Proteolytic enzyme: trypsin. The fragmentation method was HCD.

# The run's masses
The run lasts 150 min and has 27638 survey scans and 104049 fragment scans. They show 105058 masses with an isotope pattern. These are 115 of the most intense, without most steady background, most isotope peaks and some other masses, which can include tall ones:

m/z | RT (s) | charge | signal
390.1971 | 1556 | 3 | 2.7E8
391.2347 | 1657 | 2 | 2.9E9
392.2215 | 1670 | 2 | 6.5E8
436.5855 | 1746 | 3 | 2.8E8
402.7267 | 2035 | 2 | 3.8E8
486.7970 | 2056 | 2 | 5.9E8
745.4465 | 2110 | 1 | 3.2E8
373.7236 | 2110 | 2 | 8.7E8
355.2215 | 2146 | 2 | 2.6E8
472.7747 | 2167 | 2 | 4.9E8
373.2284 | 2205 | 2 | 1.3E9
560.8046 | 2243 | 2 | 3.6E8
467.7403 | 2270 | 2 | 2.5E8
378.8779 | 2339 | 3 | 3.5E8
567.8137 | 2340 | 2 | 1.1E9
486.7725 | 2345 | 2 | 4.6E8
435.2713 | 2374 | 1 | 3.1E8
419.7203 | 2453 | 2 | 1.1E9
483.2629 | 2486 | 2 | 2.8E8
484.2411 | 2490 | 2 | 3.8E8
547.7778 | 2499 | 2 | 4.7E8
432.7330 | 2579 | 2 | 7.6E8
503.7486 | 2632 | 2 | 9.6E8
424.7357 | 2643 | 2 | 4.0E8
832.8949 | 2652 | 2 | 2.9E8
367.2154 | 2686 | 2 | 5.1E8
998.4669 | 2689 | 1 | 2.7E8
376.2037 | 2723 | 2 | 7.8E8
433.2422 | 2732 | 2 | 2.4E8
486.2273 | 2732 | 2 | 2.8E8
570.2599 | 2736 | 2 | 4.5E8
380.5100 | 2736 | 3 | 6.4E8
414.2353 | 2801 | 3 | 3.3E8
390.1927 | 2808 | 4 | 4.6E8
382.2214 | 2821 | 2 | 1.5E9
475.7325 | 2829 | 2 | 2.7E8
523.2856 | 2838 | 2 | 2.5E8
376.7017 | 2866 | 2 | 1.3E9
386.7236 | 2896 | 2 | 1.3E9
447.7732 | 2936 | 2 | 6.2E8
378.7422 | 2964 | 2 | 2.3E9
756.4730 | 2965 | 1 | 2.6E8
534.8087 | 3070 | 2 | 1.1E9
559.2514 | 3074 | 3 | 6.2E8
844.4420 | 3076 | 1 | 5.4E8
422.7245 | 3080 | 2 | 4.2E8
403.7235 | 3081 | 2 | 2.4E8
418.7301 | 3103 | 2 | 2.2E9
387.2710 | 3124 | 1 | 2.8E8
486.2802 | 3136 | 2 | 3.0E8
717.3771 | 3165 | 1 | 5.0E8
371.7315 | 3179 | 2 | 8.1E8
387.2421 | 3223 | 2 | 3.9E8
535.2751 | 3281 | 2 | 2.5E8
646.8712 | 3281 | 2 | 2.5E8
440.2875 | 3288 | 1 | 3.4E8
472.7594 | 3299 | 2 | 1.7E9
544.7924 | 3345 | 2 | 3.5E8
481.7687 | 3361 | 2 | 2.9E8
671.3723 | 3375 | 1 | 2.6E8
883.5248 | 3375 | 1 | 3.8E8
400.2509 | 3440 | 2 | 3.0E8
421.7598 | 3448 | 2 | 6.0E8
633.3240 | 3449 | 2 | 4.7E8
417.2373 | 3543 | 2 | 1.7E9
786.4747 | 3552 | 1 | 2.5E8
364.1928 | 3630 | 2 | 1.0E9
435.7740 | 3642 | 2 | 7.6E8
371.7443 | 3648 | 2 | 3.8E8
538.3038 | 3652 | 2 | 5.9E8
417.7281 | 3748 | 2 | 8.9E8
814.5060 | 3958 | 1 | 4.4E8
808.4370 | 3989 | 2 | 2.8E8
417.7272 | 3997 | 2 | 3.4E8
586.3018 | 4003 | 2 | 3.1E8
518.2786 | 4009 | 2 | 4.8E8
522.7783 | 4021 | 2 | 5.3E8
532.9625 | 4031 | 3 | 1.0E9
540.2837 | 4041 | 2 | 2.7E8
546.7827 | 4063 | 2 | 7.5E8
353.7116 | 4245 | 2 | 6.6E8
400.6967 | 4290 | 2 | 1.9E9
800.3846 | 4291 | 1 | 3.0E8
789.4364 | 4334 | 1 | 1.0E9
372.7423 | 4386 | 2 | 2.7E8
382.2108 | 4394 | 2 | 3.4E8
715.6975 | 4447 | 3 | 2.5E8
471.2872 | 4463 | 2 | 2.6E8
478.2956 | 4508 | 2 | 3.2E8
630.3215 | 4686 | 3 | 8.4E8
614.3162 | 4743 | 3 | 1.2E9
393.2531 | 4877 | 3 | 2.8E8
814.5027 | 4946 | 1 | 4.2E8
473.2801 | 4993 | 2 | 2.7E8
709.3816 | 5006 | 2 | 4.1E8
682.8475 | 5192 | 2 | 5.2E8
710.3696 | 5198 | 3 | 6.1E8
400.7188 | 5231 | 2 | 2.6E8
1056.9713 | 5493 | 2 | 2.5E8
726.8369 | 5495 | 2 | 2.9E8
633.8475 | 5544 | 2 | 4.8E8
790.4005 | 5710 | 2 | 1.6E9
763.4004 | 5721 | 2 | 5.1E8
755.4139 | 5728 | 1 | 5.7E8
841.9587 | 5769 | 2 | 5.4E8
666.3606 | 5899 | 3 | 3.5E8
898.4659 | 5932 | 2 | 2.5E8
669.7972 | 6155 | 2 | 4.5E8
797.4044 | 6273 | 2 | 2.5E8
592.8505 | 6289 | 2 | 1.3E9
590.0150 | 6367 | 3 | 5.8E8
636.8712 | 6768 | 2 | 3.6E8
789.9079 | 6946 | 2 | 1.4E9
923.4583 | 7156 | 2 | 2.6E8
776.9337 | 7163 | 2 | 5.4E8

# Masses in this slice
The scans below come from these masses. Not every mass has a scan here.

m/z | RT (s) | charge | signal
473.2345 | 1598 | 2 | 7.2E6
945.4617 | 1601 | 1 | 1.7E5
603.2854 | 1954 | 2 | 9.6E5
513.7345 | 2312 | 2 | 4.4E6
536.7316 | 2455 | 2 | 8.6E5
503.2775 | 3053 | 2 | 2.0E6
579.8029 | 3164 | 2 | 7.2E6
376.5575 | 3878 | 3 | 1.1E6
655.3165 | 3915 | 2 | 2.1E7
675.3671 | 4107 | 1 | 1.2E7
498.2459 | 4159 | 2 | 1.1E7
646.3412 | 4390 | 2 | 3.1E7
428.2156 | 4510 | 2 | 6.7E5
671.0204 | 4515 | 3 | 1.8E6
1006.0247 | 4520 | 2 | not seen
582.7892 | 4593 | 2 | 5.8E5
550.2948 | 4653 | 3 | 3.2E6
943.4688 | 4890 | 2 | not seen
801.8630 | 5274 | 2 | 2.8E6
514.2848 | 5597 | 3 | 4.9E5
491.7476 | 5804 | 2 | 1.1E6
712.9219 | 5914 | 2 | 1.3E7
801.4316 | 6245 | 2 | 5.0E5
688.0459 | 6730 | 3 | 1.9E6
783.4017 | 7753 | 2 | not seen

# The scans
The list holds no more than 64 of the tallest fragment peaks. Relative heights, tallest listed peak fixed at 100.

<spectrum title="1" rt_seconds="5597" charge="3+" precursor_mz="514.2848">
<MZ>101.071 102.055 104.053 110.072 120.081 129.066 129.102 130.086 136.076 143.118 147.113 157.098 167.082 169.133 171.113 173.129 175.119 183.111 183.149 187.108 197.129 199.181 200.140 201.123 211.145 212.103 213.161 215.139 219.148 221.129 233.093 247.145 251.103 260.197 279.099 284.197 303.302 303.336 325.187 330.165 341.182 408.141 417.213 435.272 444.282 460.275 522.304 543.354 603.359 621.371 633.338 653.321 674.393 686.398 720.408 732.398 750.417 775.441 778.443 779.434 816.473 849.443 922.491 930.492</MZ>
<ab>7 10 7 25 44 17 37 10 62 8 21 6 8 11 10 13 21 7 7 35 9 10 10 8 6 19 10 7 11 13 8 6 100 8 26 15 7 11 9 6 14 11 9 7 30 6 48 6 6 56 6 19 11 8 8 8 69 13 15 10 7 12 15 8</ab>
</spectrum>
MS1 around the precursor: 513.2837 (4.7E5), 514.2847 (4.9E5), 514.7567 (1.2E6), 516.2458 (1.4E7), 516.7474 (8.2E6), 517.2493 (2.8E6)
Plausible peptides:
  SLHSIDLTMVPSIK	99%
Peak labels:
| m/z | ion |
|---|---|
| 104.053 | imm(M) |
| 110.072 | imm(H) |
| 129.102 | y1-H2O |
| 130.086 | y1-NH3 |
| 147.113 | y1 |
| 173.129 | a2 |
| 183.111 | b2-H2O |
| 201.123 | b2 |
| 260.197 | y2 |
| 444.282 | y4 |
| 543.354 | y5 |
| 653.321 | b6 |
| 674.393 | y6 |
| 775.441 | y7 |
| 849.443 | b8-H2O |

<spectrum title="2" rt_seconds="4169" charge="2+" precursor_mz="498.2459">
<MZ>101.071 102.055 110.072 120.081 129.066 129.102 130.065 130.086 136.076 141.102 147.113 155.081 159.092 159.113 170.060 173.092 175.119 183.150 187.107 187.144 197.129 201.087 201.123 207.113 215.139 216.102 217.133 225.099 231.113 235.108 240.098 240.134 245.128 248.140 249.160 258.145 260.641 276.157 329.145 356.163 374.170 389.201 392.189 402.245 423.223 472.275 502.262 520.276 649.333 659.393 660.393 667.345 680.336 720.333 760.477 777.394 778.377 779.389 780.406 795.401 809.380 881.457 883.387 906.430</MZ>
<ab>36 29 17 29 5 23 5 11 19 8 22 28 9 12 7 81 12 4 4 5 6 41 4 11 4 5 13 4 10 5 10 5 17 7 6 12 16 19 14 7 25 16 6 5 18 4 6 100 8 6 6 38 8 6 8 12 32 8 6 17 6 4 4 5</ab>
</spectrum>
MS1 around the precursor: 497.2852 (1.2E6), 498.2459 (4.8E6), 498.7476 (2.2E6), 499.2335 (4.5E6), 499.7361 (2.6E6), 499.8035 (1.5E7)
Plausible peptides:
  AEQFPFEK	99%
Peak labels:
| m/z | ion |
|---|---|
| 101.071 | imm(Q) |
| 102.055 | imm(E) |
| 120.081 | imm(F) |
| 129.102 | y1-H2O |
| 130.086 | y1-NH3 |
| 147.113 | y1 |
| 173.092 | a2 |
| 201.087 | b2 |
| 217.133 | int. FP-CO |
| 245.128 | int. FP |
| 258.145 | y2-H2O |
| 260.641 | y4++ |
| 276.157 | y2 |
| 329.145 | b3 |
| 356.163 | int. PFE-H2O |
| 374.170 | int. PFE |
| 389.201 | y6-H2O++ |
| 423.223 | y3 |
| 502.262 | y4-H2O |
| 520.276 | y4 |
| 649.333 | y5-H2O |
| 667.345 | y5 |
| 720.333 | b6 |
| 777.394 | y6-H2O |
| 778.377 | y6-NH3 |
| 795.401 | y6 |
| 906.430 | y7-H2O |

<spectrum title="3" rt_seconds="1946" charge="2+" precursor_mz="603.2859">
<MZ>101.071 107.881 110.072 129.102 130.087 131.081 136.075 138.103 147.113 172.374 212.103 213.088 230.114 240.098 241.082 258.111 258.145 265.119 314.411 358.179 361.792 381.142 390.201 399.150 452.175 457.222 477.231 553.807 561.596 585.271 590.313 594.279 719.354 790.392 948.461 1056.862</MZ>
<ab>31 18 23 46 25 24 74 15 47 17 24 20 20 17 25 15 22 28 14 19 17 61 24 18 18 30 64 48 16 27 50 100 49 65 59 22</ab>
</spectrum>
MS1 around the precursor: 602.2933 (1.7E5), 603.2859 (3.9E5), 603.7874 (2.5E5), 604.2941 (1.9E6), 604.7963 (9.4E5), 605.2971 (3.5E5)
Plausible peptides:
  QEGTAELSNEK	99%
Peak labels:
| m/z | ion |
|---|---|
| 101.071 | a1 |
| 129.102 | y1-H2O |
| 130.087 | y1-NH3 |
| 147.113 | y1 |
| 230.114 | a2 |
| 240.098 | b2-H2O |
| 241.082 | b2-NH3 |
| 258.111 | b2 |
| 258.145 | y2-H2O |
| 390.201 | y3 |
| 399.150 | b4-NH3 |
| 477.231 | y4 |
| 590.313 | y5 |
| 594.279 | p-H2O++ |
| 719.354 | y6 |
| 790.392 | y7 |
| 948.461 | y9 |

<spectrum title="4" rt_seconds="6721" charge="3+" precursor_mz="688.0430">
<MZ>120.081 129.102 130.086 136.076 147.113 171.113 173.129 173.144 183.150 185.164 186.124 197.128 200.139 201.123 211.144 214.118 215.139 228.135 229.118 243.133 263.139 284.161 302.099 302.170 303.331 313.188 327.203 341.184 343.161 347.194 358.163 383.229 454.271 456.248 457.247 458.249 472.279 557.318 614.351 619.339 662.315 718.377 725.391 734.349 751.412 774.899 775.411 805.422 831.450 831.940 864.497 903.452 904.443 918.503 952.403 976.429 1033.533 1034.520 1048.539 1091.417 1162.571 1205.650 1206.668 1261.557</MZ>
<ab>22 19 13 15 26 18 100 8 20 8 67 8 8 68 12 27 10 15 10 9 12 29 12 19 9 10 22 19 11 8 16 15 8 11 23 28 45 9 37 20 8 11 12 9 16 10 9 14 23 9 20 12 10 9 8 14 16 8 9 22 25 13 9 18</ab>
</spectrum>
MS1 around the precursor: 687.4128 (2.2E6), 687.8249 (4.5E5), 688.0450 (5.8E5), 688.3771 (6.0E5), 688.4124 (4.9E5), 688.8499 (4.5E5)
Plausible peptides:
  SITVLEDVNNILHPAVAEK	99%
Peak labels:
| m/z | ion |
|---|---|
| 129.102 | y1-H2O |
| 130.086 | y1-NH3 |
| 147.113 | y1 |
| 173.129 | a2 |
| 201.123 | b2 |
| 284.161 | b3-H2O |
| 302.170 | b3 |
| 347.194 | y3 |
| 358.163 | int. LED |
| 383.229 | b4-H2O |
| 614.351 | y6 |
| 751.412 | y7 |
| 774.899 | y14++ |
| 831.450 | y15++ |
| 864.497 | y8 |
| 1205.650 | y11 |

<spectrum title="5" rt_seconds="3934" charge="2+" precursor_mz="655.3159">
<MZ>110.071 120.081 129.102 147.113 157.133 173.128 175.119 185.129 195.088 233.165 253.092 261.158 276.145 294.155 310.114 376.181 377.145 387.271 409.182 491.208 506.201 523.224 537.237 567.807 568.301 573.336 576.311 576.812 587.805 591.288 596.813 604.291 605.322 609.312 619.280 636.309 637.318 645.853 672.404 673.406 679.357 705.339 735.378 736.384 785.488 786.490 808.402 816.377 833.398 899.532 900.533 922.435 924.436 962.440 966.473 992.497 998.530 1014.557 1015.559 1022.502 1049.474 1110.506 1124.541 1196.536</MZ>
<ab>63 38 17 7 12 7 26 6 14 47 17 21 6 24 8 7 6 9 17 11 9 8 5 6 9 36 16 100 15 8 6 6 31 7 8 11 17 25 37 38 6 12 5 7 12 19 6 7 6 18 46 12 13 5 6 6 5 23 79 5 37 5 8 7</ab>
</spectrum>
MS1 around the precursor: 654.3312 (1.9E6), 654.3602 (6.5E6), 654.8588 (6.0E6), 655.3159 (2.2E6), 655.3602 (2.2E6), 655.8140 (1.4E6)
Plausible peptides:
  LFSEQTLDDNK	99%
Peak labels:
| m/z | ion |
|---|---|
| 120.081 | imm(F) |
| 129.102 | y1-H2O |
| 147.113 | y1 |
| 233.165 | a2 |
| 261.158 | b2 |
| 376.181 | y3 |
| 491.208 | y4 |
| 604.291 | y5 |
| 705.339 | y6 |
| 816.377 | y7-NH3 |
| 833.398 | y7 |
| 962.440 | y8 |
| 1049.474 | b9 |
| 1196.536 | y10 |

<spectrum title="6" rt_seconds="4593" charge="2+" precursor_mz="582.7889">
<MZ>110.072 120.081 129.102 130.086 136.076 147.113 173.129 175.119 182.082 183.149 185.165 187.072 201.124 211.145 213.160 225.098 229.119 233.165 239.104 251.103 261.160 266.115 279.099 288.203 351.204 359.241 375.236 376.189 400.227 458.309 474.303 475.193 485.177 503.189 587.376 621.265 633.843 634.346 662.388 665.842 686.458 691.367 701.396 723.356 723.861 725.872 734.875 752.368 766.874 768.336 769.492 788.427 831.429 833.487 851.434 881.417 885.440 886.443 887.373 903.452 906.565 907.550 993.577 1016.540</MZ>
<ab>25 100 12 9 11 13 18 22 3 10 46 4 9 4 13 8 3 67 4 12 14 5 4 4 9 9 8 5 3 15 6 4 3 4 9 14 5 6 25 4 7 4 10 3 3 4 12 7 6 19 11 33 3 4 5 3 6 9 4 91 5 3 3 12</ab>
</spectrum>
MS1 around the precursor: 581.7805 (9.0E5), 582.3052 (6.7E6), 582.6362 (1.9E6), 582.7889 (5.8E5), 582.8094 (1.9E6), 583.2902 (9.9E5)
Plausible peptides:
  DYSHPFASLK	70%
  other	30%
Peak labels:
| m/z | ion |
|---|---|
| 110.072 | imm(H) |
| 120.081 | imm(F) |
| 129.102 | y1-H2O |
| 130.086 | y1-NH3 |
| 136.076 | imm(Y) |
| 147.113 | y1 |
| 251.103 | a2 |
| 279.099 | b2 |
| 400.227 | y7++ |
| 475.193 | a4 |
| 485.177 | b4-H2O |
| 503.189 | b4 |
| 662.388 | y6 |
| 887.373 | b8-H2O |

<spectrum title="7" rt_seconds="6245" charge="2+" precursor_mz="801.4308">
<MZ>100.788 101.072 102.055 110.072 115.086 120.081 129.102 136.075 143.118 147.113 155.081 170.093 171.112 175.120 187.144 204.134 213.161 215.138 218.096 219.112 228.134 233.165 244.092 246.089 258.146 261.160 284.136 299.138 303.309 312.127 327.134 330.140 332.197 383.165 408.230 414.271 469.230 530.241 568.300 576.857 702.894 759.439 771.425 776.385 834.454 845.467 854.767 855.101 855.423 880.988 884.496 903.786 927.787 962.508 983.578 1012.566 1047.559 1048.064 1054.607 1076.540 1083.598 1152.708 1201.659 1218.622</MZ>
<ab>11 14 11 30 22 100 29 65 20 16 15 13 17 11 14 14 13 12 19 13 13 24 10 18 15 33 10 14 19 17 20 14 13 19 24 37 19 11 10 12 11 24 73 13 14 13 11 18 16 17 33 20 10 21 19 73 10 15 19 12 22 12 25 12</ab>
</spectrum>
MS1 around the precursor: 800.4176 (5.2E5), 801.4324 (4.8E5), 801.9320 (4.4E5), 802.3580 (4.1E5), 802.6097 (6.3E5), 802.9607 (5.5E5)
Plausible peptides:
  ASGGGAFAVIPIEEVGK	99%
Peak labels:
| m/z | ion |
|---|---|
| 102.055 | imm(E) |
| 120.081 | imm(F) |
| 129.102 | y1-H2O |
| 147.113 | y1 |
| 204.134 | y2 |
| 312.127 | b5-H2O |
| 330.140 | b5 |
| 383.165 | b6-H2O |
| 469.230 | int. PIEE |
| 530.241 | b7-H2O |
| 568.300 | int. PIEEV |
| 771.425 | y7 |
| 983.578 | y9 |
| 1054.607 | y10 |

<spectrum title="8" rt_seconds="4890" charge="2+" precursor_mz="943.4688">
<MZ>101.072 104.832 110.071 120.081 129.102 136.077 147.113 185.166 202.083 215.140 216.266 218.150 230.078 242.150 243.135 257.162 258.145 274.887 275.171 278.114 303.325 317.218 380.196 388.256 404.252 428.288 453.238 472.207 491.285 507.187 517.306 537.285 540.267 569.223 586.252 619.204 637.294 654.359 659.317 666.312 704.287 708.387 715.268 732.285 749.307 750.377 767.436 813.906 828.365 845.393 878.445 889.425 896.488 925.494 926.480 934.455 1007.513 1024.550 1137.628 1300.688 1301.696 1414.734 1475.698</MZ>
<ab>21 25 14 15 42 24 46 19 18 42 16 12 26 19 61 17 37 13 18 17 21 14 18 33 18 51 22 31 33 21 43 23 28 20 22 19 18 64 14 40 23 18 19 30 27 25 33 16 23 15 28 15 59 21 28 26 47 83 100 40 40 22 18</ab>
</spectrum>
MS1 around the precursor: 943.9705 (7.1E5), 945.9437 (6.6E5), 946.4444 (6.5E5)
Plausible peptides:
  IENDNYIQEIHELQK	99%
Peak labels:
| m/z | ion |
|---|---|
| 101.072 | imm(Q) |
| 110.071 | imm(H) |
| 129.102 | y1-H2O |
| 136.077 | imm(Y) |
| 147.113 | y1 |
| 202.083 | int. ND-CO |
| 215.140 | a2 |
| 230.078 | int. ND |
| 242.150 | int. IQ |
| 243.135 | b2 |
| 257.162 | y2-H2O |
| 258.145 | y2-NH3 |
| 275.171 | y2 |
| 278.114 | int. NY |
| 380.196 | int. EIH |
| 388.256 | y3 |
| 472.207 | b4 |
| 507.187 | int. NDNY |
| 517.306 | y4 |
| 569.223 | b5-NH3 |
| 586.252 | b5 |
| 654.359 | y5 |
| 732.285 | b6-NH3 |
| 749.307 | b6 |
| 767.436 | y6 |
| 813.906 | y13-NH3++ |
| 896.488 | y7 |
| 934.455 | p-H2O++ |
| 1007.513 | y8-NH3 |
| 1024.550 | y8 |
| 1137.628 | y9 |
| 1300.688 | y10 |
| 1301.696 | y10 13C |
| 1414.734 | y11 |

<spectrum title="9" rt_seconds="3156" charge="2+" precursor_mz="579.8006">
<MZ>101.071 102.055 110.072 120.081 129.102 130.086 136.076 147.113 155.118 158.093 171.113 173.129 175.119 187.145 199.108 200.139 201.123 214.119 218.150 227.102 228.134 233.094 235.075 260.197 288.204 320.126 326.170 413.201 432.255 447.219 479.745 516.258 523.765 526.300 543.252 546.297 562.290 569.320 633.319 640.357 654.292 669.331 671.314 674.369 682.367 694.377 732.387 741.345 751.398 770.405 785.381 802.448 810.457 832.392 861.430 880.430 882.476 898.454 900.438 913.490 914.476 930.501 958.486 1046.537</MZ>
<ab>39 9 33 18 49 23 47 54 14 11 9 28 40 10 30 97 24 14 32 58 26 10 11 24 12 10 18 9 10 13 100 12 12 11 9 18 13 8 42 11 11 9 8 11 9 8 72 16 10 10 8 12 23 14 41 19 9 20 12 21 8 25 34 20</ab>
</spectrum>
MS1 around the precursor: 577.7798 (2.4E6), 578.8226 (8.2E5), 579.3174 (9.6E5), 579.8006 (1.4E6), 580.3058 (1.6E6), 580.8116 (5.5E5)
Plausible peptides:
  ISPEVSVNDAK	99%
Peak labels:
| m/z | ion |
|---|---|
| 102.055 | imm(E) |
| 129.102 | y1-H2O |
| 130.086 | y1-NH3 |
| 147.113 | y1 |
| 173.129 | a2 |
| 200.139 | y2-H2O |
| 201.123 | b2 |
| 218.150 | y2 |
| 326.170 | int. PEV |
| 413.201 | int. SPEV |
| 447.219 | y4 |
| 479.745 | y9++ |
| 633.319 | y6 |
| 694.377 | b7-H2O |
| 732.387 | y7 |
| 861.430 | y8 |
| 958.486 | y9 |

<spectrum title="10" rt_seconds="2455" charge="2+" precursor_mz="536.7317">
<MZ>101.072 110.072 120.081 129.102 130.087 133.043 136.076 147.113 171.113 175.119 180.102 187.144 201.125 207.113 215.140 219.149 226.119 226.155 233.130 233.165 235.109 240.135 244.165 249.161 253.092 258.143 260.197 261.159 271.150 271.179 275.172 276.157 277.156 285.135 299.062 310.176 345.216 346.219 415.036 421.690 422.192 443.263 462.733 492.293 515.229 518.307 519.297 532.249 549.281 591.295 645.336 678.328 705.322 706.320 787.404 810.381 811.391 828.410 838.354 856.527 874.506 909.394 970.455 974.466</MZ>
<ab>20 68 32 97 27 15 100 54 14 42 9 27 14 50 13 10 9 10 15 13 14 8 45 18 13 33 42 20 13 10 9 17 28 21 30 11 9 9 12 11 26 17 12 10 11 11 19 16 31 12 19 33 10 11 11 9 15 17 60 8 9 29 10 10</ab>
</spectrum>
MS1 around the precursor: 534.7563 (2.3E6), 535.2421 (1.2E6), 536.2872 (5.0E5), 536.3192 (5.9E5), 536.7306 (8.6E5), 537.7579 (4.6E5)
Plausible peptides:
  YAC(cam)ETC(cam)IR	99%
Peak labels:
| m/z | ion |
|---|---|
| 133.043 | imm(C(cam)) |
| 136.076 | imm(Y) |
| 175.119 | y1 |
| 207.113 | a2 |
| 235.109 | b2 |
| 271.179 | y2-NH3 |
| 532.249 | y4-NH3 |
| 549.281 | y4 |
| 678.328 | y5 |
| 838.354 | y6 |
| 909.394 | y7 |

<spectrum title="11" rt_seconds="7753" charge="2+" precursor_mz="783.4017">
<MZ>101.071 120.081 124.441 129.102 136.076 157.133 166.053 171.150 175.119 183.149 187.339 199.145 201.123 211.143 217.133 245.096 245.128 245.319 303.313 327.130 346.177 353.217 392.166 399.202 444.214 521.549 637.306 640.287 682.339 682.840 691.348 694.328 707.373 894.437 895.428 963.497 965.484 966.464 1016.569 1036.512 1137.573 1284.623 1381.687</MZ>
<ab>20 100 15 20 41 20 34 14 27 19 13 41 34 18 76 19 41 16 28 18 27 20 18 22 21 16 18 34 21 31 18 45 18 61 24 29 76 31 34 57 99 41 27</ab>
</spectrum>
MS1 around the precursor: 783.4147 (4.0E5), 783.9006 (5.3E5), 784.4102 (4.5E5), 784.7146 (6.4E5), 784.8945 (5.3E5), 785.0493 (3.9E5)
Plausible peptides:
  LAPFTAASIGEWFR	90%
Peak labels:
| m/z | ion |
|---|---|
| 120.081 | imm(F) |
| 157.133 | a2 |
| 175.119 | y1 |
| 201.123 | int. SI |
| 217.133 | int. PF-CO |
| 245.128 | int. PF |
| 346.177 | int. PFT |
| 637.306 | y4 |
| 682.339 | y12-H2O++ |
| 682.840 | y12-NH3++ |
| 691.348 | y12++ |
| 694.328 | y5 |
| 894.437 | y7 |
| 965.484 | y8 |
| 1036.512 | y9 |
| 1137.573 | y10 |
| 1284.623 | y11 |
| 1381.687 | y12 |

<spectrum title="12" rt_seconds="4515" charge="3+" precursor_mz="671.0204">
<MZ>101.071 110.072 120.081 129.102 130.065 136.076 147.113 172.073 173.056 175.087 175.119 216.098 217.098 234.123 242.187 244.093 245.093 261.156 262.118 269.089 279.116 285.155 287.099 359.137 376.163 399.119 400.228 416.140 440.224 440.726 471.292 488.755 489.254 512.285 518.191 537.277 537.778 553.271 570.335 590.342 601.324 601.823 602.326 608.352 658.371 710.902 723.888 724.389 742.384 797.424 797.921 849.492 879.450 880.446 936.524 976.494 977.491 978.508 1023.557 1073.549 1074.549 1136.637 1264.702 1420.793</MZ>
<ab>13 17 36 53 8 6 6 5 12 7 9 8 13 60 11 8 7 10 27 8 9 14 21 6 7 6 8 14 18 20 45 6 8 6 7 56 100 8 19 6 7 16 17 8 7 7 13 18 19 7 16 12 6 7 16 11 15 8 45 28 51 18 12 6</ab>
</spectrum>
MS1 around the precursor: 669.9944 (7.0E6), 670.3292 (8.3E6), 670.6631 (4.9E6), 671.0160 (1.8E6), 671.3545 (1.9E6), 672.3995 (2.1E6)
Plausible peptides:
  NFNSQGVQISSGALHPLNK	99%
Peak labels:
| m/z | ion |
|---|---|
| 101.071 | imm(Q) |
| 110.072 | imm(H) |
| 120.081 | imm(F) |
| 129.102 | y1-H2O |
| 147.113 | y1 |
| 216.098 | int. SGA |
| 234.123 | a2 |
| 245.093 | b2-NH3 |
| 261.156 | y2 |
| 262.118 | b2 |
| 285.155 | int. QGV |
| 359.137 | b3-NH3 |
| 376.163 | b3 |
| 471.292 | y4 |
| 512.285 | y10++ |
| 608.352 | y5 |
| 710.902 | y14++ |
| 849.492 | y8 |
| 936.524 | y9 |
| 1023.557 | y10 |
| 1136.637 | y11 |
| 1264.702 | y12 |
| 1420.793 | y14 |

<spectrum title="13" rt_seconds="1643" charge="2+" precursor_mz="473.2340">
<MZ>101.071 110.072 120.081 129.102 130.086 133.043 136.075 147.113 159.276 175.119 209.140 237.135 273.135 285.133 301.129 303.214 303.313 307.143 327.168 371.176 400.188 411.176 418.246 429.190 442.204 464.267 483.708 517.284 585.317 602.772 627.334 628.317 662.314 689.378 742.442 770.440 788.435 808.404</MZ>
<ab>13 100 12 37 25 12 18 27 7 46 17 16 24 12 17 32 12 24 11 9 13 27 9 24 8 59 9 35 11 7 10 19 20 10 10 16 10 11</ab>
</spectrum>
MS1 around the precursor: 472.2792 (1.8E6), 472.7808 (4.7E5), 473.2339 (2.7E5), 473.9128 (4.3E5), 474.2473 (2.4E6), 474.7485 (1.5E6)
Plausible peptides:
  HYQPLC(cam)K	99%
Peak labels:
| m/z | ion |
|---|---|
| 101.071 | imm(Q) |
| 110.072 | imm(H) |
| 129.102 | y1-H2O |
| 130.086 | y1-NH3 |
| 133.043 | imm(C(cam)) |
| 136.075 | imm(Y) |
| 147.113 | y1 |
| 273.135 | a2 |
| 301.129 | b2 |
| 307.143 | y2 |
| 371.176 | int. PLC(cam) |
| 400.188 | b6++ |
| 411.176 | b3-H2O |
| 429.190 | b3 |
| 517.284 | y4 |
| 628.317 | y5-NH3 |
| 808.404 | y6 |

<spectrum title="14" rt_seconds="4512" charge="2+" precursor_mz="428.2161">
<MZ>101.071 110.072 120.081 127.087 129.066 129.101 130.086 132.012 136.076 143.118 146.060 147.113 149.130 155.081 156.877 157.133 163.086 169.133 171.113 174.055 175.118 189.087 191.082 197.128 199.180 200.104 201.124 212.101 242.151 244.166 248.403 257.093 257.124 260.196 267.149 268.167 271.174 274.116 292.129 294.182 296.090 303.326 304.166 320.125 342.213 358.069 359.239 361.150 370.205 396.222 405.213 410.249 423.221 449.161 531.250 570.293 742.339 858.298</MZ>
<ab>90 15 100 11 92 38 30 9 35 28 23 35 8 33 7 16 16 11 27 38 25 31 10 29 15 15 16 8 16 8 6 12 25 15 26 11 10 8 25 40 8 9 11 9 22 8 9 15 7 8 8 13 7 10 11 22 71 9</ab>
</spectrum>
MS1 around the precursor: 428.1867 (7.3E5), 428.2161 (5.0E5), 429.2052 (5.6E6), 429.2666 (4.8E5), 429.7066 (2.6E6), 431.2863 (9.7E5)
Plausible peptides:
  IGDFEFK	99%
Peak labels:
| m/z | ion |
|---|---|
| 120.081 | imm(F) |
| 129.101 | y1-H2O |
| 130.086 | y1-NH3 |
| 143.118 | a2 |
| 147.113 | y1 |
| 171.113 | b2 |
| 294.182 | y2 |
| 320.125 | int. GDF |
| 405.213 | y3-H2O |
| 423.221 | y3 |
| 570.293 | y4 |
| 742.339 | y6 |

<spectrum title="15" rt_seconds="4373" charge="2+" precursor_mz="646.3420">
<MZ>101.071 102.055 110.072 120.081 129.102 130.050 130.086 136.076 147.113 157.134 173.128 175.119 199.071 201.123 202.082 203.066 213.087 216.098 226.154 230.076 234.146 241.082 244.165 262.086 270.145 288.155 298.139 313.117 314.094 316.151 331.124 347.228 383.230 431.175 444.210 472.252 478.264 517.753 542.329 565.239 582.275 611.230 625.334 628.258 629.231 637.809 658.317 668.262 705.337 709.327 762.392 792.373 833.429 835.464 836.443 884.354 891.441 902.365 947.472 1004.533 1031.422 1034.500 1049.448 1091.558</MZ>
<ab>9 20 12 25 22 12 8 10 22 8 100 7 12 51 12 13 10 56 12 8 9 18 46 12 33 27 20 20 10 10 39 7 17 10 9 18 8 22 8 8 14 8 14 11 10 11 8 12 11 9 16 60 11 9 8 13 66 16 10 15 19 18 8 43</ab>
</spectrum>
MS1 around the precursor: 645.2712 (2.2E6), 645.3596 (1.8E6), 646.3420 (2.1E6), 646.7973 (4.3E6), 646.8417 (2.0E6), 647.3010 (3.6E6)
Plausible peptides:
  SLSIVSNDELSK	99%
Peak labels:
| m/z | ion |
|---|---|
| 102.055 | imm(E) |
| 129.102 | y1-H2O |
| 130.086 | y1-NH3 |
| 147.113 | y1 |
| 173.128 | a2 |
| 201.123 | b2 |
| 234.146 | y2 |
| 270.145 | b3-H2O |
| 288.155 | b3 |
| 347.228 | y3 |
| 383.230 | b4-H2O |
| 705.337 | y6 |
| 792.373 | y7 |
| 891.441 | y8 |
| 1004.533 | y9 |
| 1091.558 | y10 |

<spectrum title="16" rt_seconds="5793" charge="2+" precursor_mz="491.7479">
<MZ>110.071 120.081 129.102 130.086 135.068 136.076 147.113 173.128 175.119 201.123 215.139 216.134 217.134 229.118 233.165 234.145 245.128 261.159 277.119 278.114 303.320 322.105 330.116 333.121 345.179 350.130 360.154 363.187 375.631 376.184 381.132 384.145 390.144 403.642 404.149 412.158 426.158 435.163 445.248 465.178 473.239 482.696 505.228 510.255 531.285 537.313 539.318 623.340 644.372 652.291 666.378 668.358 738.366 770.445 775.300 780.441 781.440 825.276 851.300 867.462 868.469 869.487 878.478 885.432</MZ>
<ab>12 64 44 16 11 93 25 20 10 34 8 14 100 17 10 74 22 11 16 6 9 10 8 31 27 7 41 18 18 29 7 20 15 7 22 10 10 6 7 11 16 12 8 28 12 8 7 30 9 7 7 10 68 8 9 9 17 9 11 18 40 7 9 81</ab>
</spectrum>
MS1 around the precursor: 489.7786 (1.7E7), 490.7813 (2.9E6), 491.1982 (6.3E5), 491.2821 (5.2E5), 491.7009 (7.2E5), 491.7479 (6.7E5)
Plausible peptides:
  PFDLFESK	99%
Peak labels:
| m/z | ion |
|---|---|
| 120.081 | imm(F) |
| 129.102 | y1-H2O |
| 130.086 | y1-NH3 |
| 147.113 | y1 |
| 201.123 | int. DL-CO |
| 216.134 | y2-H2O |
| 217.134 | a2 |
| 229.118 | int. DL |
| 233.165 | int. LF-CO |
| 234.145 | y2 |
| 245.128 | b2 |
| 261.159 | int. LF |
| 277.119 | int. FE |
| 345.179 | y3-H2O |
| 360.154 | b3 |
| 363.187 | y3 |
| 376.184 | int. FDL |
| 473.239 | b4 |
| 505.228 | int. DLFE |
| 510.255 | y4 |
| 623.340 | y5 |
| 738.366 | y6 |
| 885.432 | y7 |

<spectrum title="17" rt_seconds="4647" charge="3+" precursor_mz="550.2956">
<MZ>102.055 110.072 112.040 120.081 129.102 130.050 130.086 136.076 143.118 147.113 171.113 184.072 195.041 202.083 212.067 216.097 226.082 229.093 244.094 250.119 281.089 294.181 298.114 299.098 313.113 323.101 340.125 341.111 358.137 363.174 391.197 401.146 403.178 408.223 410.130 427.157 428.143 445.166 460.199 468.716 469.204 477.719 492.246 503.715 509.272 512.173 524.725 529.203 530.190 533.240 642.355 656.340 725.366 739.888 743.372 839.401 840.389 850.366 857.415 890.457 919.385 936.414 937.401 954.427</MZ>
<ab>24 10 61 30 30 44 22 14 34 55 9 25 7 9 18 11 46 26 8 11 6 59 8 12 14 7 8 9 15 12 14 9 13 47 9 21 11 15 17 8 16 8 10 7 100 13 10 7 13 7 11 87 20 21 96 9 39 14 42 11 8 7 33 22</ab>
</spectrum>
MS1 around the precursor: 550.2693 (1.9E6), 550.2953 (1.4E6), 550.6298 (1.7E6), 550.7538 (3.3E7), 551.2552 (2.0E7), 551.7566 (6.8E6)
Plausible peptides: none found

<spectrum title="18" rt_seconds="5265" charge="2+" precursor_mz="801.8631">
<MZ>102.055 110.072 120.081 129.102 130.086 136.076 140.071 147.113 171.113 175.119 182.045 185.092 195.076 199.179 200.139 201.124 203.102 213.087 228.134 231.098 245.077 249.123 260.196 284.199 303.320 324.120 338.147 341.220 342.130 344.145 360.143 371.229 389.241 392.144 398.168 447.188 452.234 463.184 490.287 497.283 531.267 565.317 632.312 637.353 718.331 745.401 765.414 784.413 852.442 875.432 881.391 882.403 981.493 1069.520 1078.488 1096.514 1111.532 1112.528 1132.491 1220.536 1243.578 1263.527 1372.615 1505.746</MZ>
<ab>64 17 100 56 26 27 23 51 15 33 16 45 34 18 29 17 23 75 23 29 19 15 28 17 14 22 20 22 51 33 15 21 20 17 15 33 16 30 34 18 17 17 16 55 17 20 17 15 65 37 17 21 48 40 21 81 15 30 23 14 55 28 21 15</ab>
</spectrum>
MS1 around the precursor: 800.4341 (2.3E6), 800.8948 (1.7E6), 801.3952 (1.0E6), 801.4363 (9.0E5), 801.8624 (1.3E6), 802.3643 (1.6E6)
Plausible peptides:
  ETEFDESQFTEIK	99%
Peak labels:
| m/z | ion |
|---|---|
| 102.055 | a1 |
| 120.081 | imm(F) |
| 129.102 | y1-H2O |
| 130.086 | y1-NH3 |
| 147.113 | y1 |
| 203.102 | a2 |
| 213.087 | b2-H2O |
| 231.098 | b2 |
| 245.077 | int. DE |
| 249.123 | int. FT |
| 260.196 | y2 |
| 342.130 | b3-H2O |
| 360.143 | b3 |
| 371.229 | y3-H2O |
| 389.241 | y3 |
| 392.144 | int. EFD |
| 490.287 | y4 |
| 637.353 | y5 |
| 765.414 | y6 |
| 852.442 | y7 |
| 981.493 | y8 |
| 1078.488 | y9-H2O |
| 1096.514 | y9 |
| 1243.578 | y10 |
| 1372.615 | y11 |

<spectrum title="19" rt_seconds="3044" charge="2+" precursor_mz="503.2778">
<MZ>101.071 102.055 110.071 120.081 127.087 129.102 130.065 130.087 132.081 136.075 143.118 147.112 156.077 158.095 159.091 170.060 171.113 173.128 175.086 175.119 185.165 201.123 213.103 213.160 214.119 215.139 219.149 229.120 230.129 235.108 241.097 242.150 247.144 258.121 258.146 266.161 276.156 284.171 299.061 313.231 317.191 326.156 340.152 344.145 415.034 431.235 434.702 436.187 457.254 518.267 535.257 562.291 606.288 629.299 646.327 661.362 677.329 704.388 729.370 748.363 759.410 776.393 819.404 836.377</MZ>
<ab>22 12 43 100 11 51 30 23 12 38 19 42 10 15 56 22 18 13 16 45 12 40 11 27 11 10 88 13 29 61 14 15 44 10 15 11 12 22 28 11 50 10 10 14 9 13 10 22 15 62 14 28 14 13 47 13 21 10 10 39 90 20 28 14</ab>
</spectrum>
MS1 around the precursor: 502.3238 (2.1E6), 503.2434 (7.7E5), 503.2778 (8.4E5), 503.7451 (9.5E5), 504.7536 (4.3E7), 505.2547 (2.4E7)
Plausible peptides:
  FVLQSGQAR	99%
Peak labels:
| m/z | ion |
|---|---|
| 101.071 | imm(Q) |
| 120.081 | imm(F) |
| 158.095 | y1-NH3 |
| 175.119 | y1 |
| 219.149 | a2 |
| 247.144 | b2 |
| 431.235 | y4 |
| 518.267 | y5 |
| 629.299 | y6-NH3 |
| 646.327 | y6 |
| 759.410 | y7 |

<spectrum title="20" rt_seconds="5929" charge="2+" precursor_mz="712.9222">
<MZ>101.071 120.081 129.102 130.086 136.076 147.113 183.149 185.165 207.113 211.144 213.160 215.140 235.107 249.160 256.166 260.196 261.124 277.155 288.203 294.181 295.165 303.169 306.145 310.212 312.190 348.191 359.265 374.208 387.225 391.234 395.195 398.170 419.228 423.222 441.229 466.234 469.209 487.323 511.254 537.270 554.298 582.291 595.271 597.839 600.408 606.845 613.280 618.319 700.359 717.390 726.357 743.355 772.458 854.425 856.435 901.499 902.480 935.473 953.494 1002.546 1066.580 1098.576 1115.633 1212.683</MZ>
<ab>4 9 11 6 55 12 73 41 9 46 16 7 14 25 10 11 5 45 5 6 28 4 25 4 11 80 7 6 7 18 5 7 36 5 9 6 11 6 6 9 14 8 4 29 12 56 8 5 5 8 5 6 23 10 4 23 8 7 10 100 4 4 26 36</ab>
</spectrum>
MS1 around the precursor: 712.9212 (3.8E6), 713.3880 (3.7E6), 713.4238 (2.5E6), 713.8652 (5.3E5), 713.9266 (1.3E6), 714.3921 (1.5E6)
Plausible peptides:
  IVPLTEGDIQVLK	99%
Peak labels:
| m/z | ion |
|---|---|
| 101.071 | imm(Q) |
| 129.102 | y1-H2O |
| 130.086 | y1-NH3 |
| 147.113 | y1 |
| 185.165 | a2 |
| 213.160 | b2 |
| 260.196 | y2 |
| 294.181 | int. PLT-H2O |
| 310.212 | b3 |
| 312.190 | int. PLT |
| 359.265 | y3 |
| 487.323 | y4 |
| 597.839 | y11-H2O++ |
| 600.408 | y5 |
| 606.845 | y11++ |
| 613.280 | int. PLTEGD |
| 772.458 | y7 |
| 901.499 | y8 |
| 1002.546 | y9 |
| 1066.580 | b10 |
| 1115.633 | y10 |
| 1212.683 | y11 |

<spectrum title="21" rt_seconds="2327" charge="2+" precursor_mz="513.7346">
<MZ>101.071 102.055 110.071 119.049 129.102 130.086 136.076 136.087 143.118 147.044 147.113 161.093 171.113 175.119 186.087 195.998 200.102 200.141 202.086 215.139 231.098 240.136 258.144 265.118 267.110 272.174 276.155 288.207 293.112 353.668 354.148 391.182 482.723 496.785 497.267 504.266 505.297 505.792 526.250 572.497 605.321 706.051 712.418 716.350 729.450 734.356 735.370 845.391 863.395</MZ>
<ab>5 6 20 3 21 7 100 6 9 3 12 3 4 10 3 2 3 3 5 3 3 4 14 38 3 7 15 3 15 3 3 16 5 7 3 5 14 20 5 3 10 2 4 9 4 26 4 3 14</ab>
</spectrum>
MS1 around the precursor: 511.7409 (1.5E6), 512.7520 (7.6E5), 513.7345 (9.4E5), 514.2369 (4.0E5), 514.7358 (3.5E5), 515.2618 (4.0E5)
Plausible peptides:
  YEETIDEK	99%
Peak labels:
| m/z | ion |
|---|---|
| 102.055 | imm(E) |
| 129.102 | y1-H2O |
| 130.086 | y1-NH3 |
| 136.076 | imm(Y) |
| 147.113 | y1 |
| 215.139 | int. TI |
| 231.098 | int. ET |
| 258.144 | y2-H2O |
| 265.118 | a2 |
| 276.155 | y2 |
| 293.112 | b2 |
| 391.182 | y3 |
| 504.266 | y4 |
| 716.350 | y6-H2O |
| 734.356 | y6 |
| 845.391 | y7-H2O |
| 863.395 | y7 |

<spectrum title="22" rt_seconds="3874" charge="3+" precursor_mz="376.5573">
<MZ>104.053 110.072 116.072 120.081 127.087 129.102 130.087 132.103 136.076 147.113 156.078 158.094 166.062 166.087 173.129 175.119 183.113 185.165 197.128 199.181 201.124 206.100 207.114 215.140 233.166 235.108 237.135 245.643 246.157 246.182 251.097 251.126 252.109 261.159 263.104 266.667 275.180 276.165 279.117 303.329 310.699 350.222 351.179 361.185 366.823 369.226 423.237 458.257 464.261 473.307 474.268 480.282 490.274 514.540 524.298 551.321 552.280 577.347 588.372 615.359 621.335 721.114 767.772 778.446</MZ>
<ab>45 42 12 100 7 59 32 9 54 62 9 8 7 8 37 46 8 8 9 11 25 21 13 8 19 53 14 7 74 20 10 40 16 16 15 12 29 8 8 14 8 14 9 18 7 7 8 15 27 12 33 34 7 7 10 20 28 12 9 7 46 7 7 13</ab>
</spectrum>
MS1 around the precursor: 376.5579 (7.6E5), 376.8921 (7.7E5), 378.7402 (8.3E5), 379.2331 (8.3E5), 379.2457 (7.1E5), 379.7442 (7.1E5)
Plausible peptides:
  LVHNLASFVK	99%
Peak labels:
| m/z | ion |
|---|---|
| 110.072 | imm(H) |
| 120.081 | imm(F) |
| 129.102 | y1-H2O |
| 130.087 | y1-NH3 |
| 147.113 | y1 |
| 185.165 | a2 |
| 197.128 | y3++ |
| 246.182 | y2 |
| 276.165 | y5++ |
| 350.222 | b3 |
| 351.179 | int. VHN |
| 458.257 | y8++ |
| 464.261 | b4 |
| 480.282 | y4 |
| 551.321 | y5 |
| 577.347 | b5 |
| 778.446 | y7 |

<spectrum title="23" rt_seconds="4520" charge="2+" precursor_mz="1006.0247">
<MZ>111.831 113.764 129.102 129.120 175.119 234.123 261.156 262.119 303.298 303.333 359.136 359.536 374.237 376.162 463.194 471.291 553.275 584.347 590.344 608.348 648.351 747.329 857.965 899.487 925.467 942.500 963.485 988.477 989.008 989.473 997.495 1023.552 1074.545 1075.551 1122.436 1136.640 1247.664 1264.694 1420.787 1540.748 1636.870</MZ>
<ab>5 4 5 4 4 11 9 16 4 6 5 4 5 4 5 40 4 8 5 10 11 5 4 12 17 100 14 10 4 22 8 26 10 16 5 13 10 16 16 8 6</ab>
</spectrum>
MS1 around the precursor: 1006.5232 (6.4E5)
The same neutral mass as scan 12, at another charge and at about the same time. Shared peaks include that scan's b3, y2, y4, y5, y10, y11, y12 and y14.
Plausible peptides:
  NFNSQGVQISSGALHPLNK	99%
Peak labels:
| m/z | ion |
|---|---|
| 129.102 | y1-H2O |
| 234.123 | a2 |
| 261.156 | y2 |
| 262.119 | b2 |
| 359.136 | b3-NH3 |
| 374.237 | y3 |
| 376.162 | b3 |
| 463.194 | b4 |
| 471.291 | y4 |
| 608.348 | y5 |
| 747.329 | b7 |
| 988.477 | b9 |
| 997.495 | p-NH3++ |
| 1023.552 | y10 |
| 1136.640 | y11 |
| 1247.664 | y12-NH3 |
| 1264.694 | y12 |
| 1420.787 | y14 |
| 1540.748 | b15 |

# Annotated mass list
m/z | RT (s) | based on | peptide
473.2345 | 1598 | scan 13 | HYQPLC(cam)K
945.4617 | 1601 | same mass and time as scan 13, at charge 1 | HYQPLC(cam)K
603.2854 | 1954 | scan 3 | QEGTAELSNEK
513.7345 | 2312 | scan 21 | YEETIDEK
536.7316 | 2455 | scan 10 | YAC(cam)ETC(cam)IR
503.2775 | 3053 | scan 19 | FVLQSGQAR
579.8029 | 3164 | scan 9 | ISPEVSVNDAK
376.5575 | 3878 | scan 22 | LVHNLASFVK
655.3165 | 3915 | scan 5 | LFSEQTLDDNK
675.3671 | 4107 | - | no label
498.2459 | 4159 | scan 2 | AEQFPFEK
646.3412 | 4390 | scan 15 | SLSIVSNDELSK
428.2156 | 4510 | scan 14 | IGDFEFK
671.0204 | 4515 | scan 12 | NFNSQGVQISSGALHPLNK
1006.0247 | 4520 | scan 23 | NFNSQGVQISSGALHPLNK
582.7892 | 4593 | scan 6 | DYSHPFASLK (uncertain)
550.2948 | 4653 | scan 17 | no label
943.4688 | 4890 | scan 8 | IENDNYIQEIHELQK
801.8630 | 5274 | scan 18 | ETEFDESQFTEIK
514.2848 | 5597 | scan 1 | SLHSIDLTMVPSIK
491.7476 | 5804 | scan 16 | PFDLFESK
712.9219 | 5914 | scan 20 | IVPLTEGDIQVLK
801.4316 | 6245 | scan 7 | ASGGGAFAVIPIEEVGK
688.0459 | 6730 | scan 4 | SITVLEDVNNILHPAVAEK
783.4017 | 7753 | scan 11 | LAPFTAASIGEWFR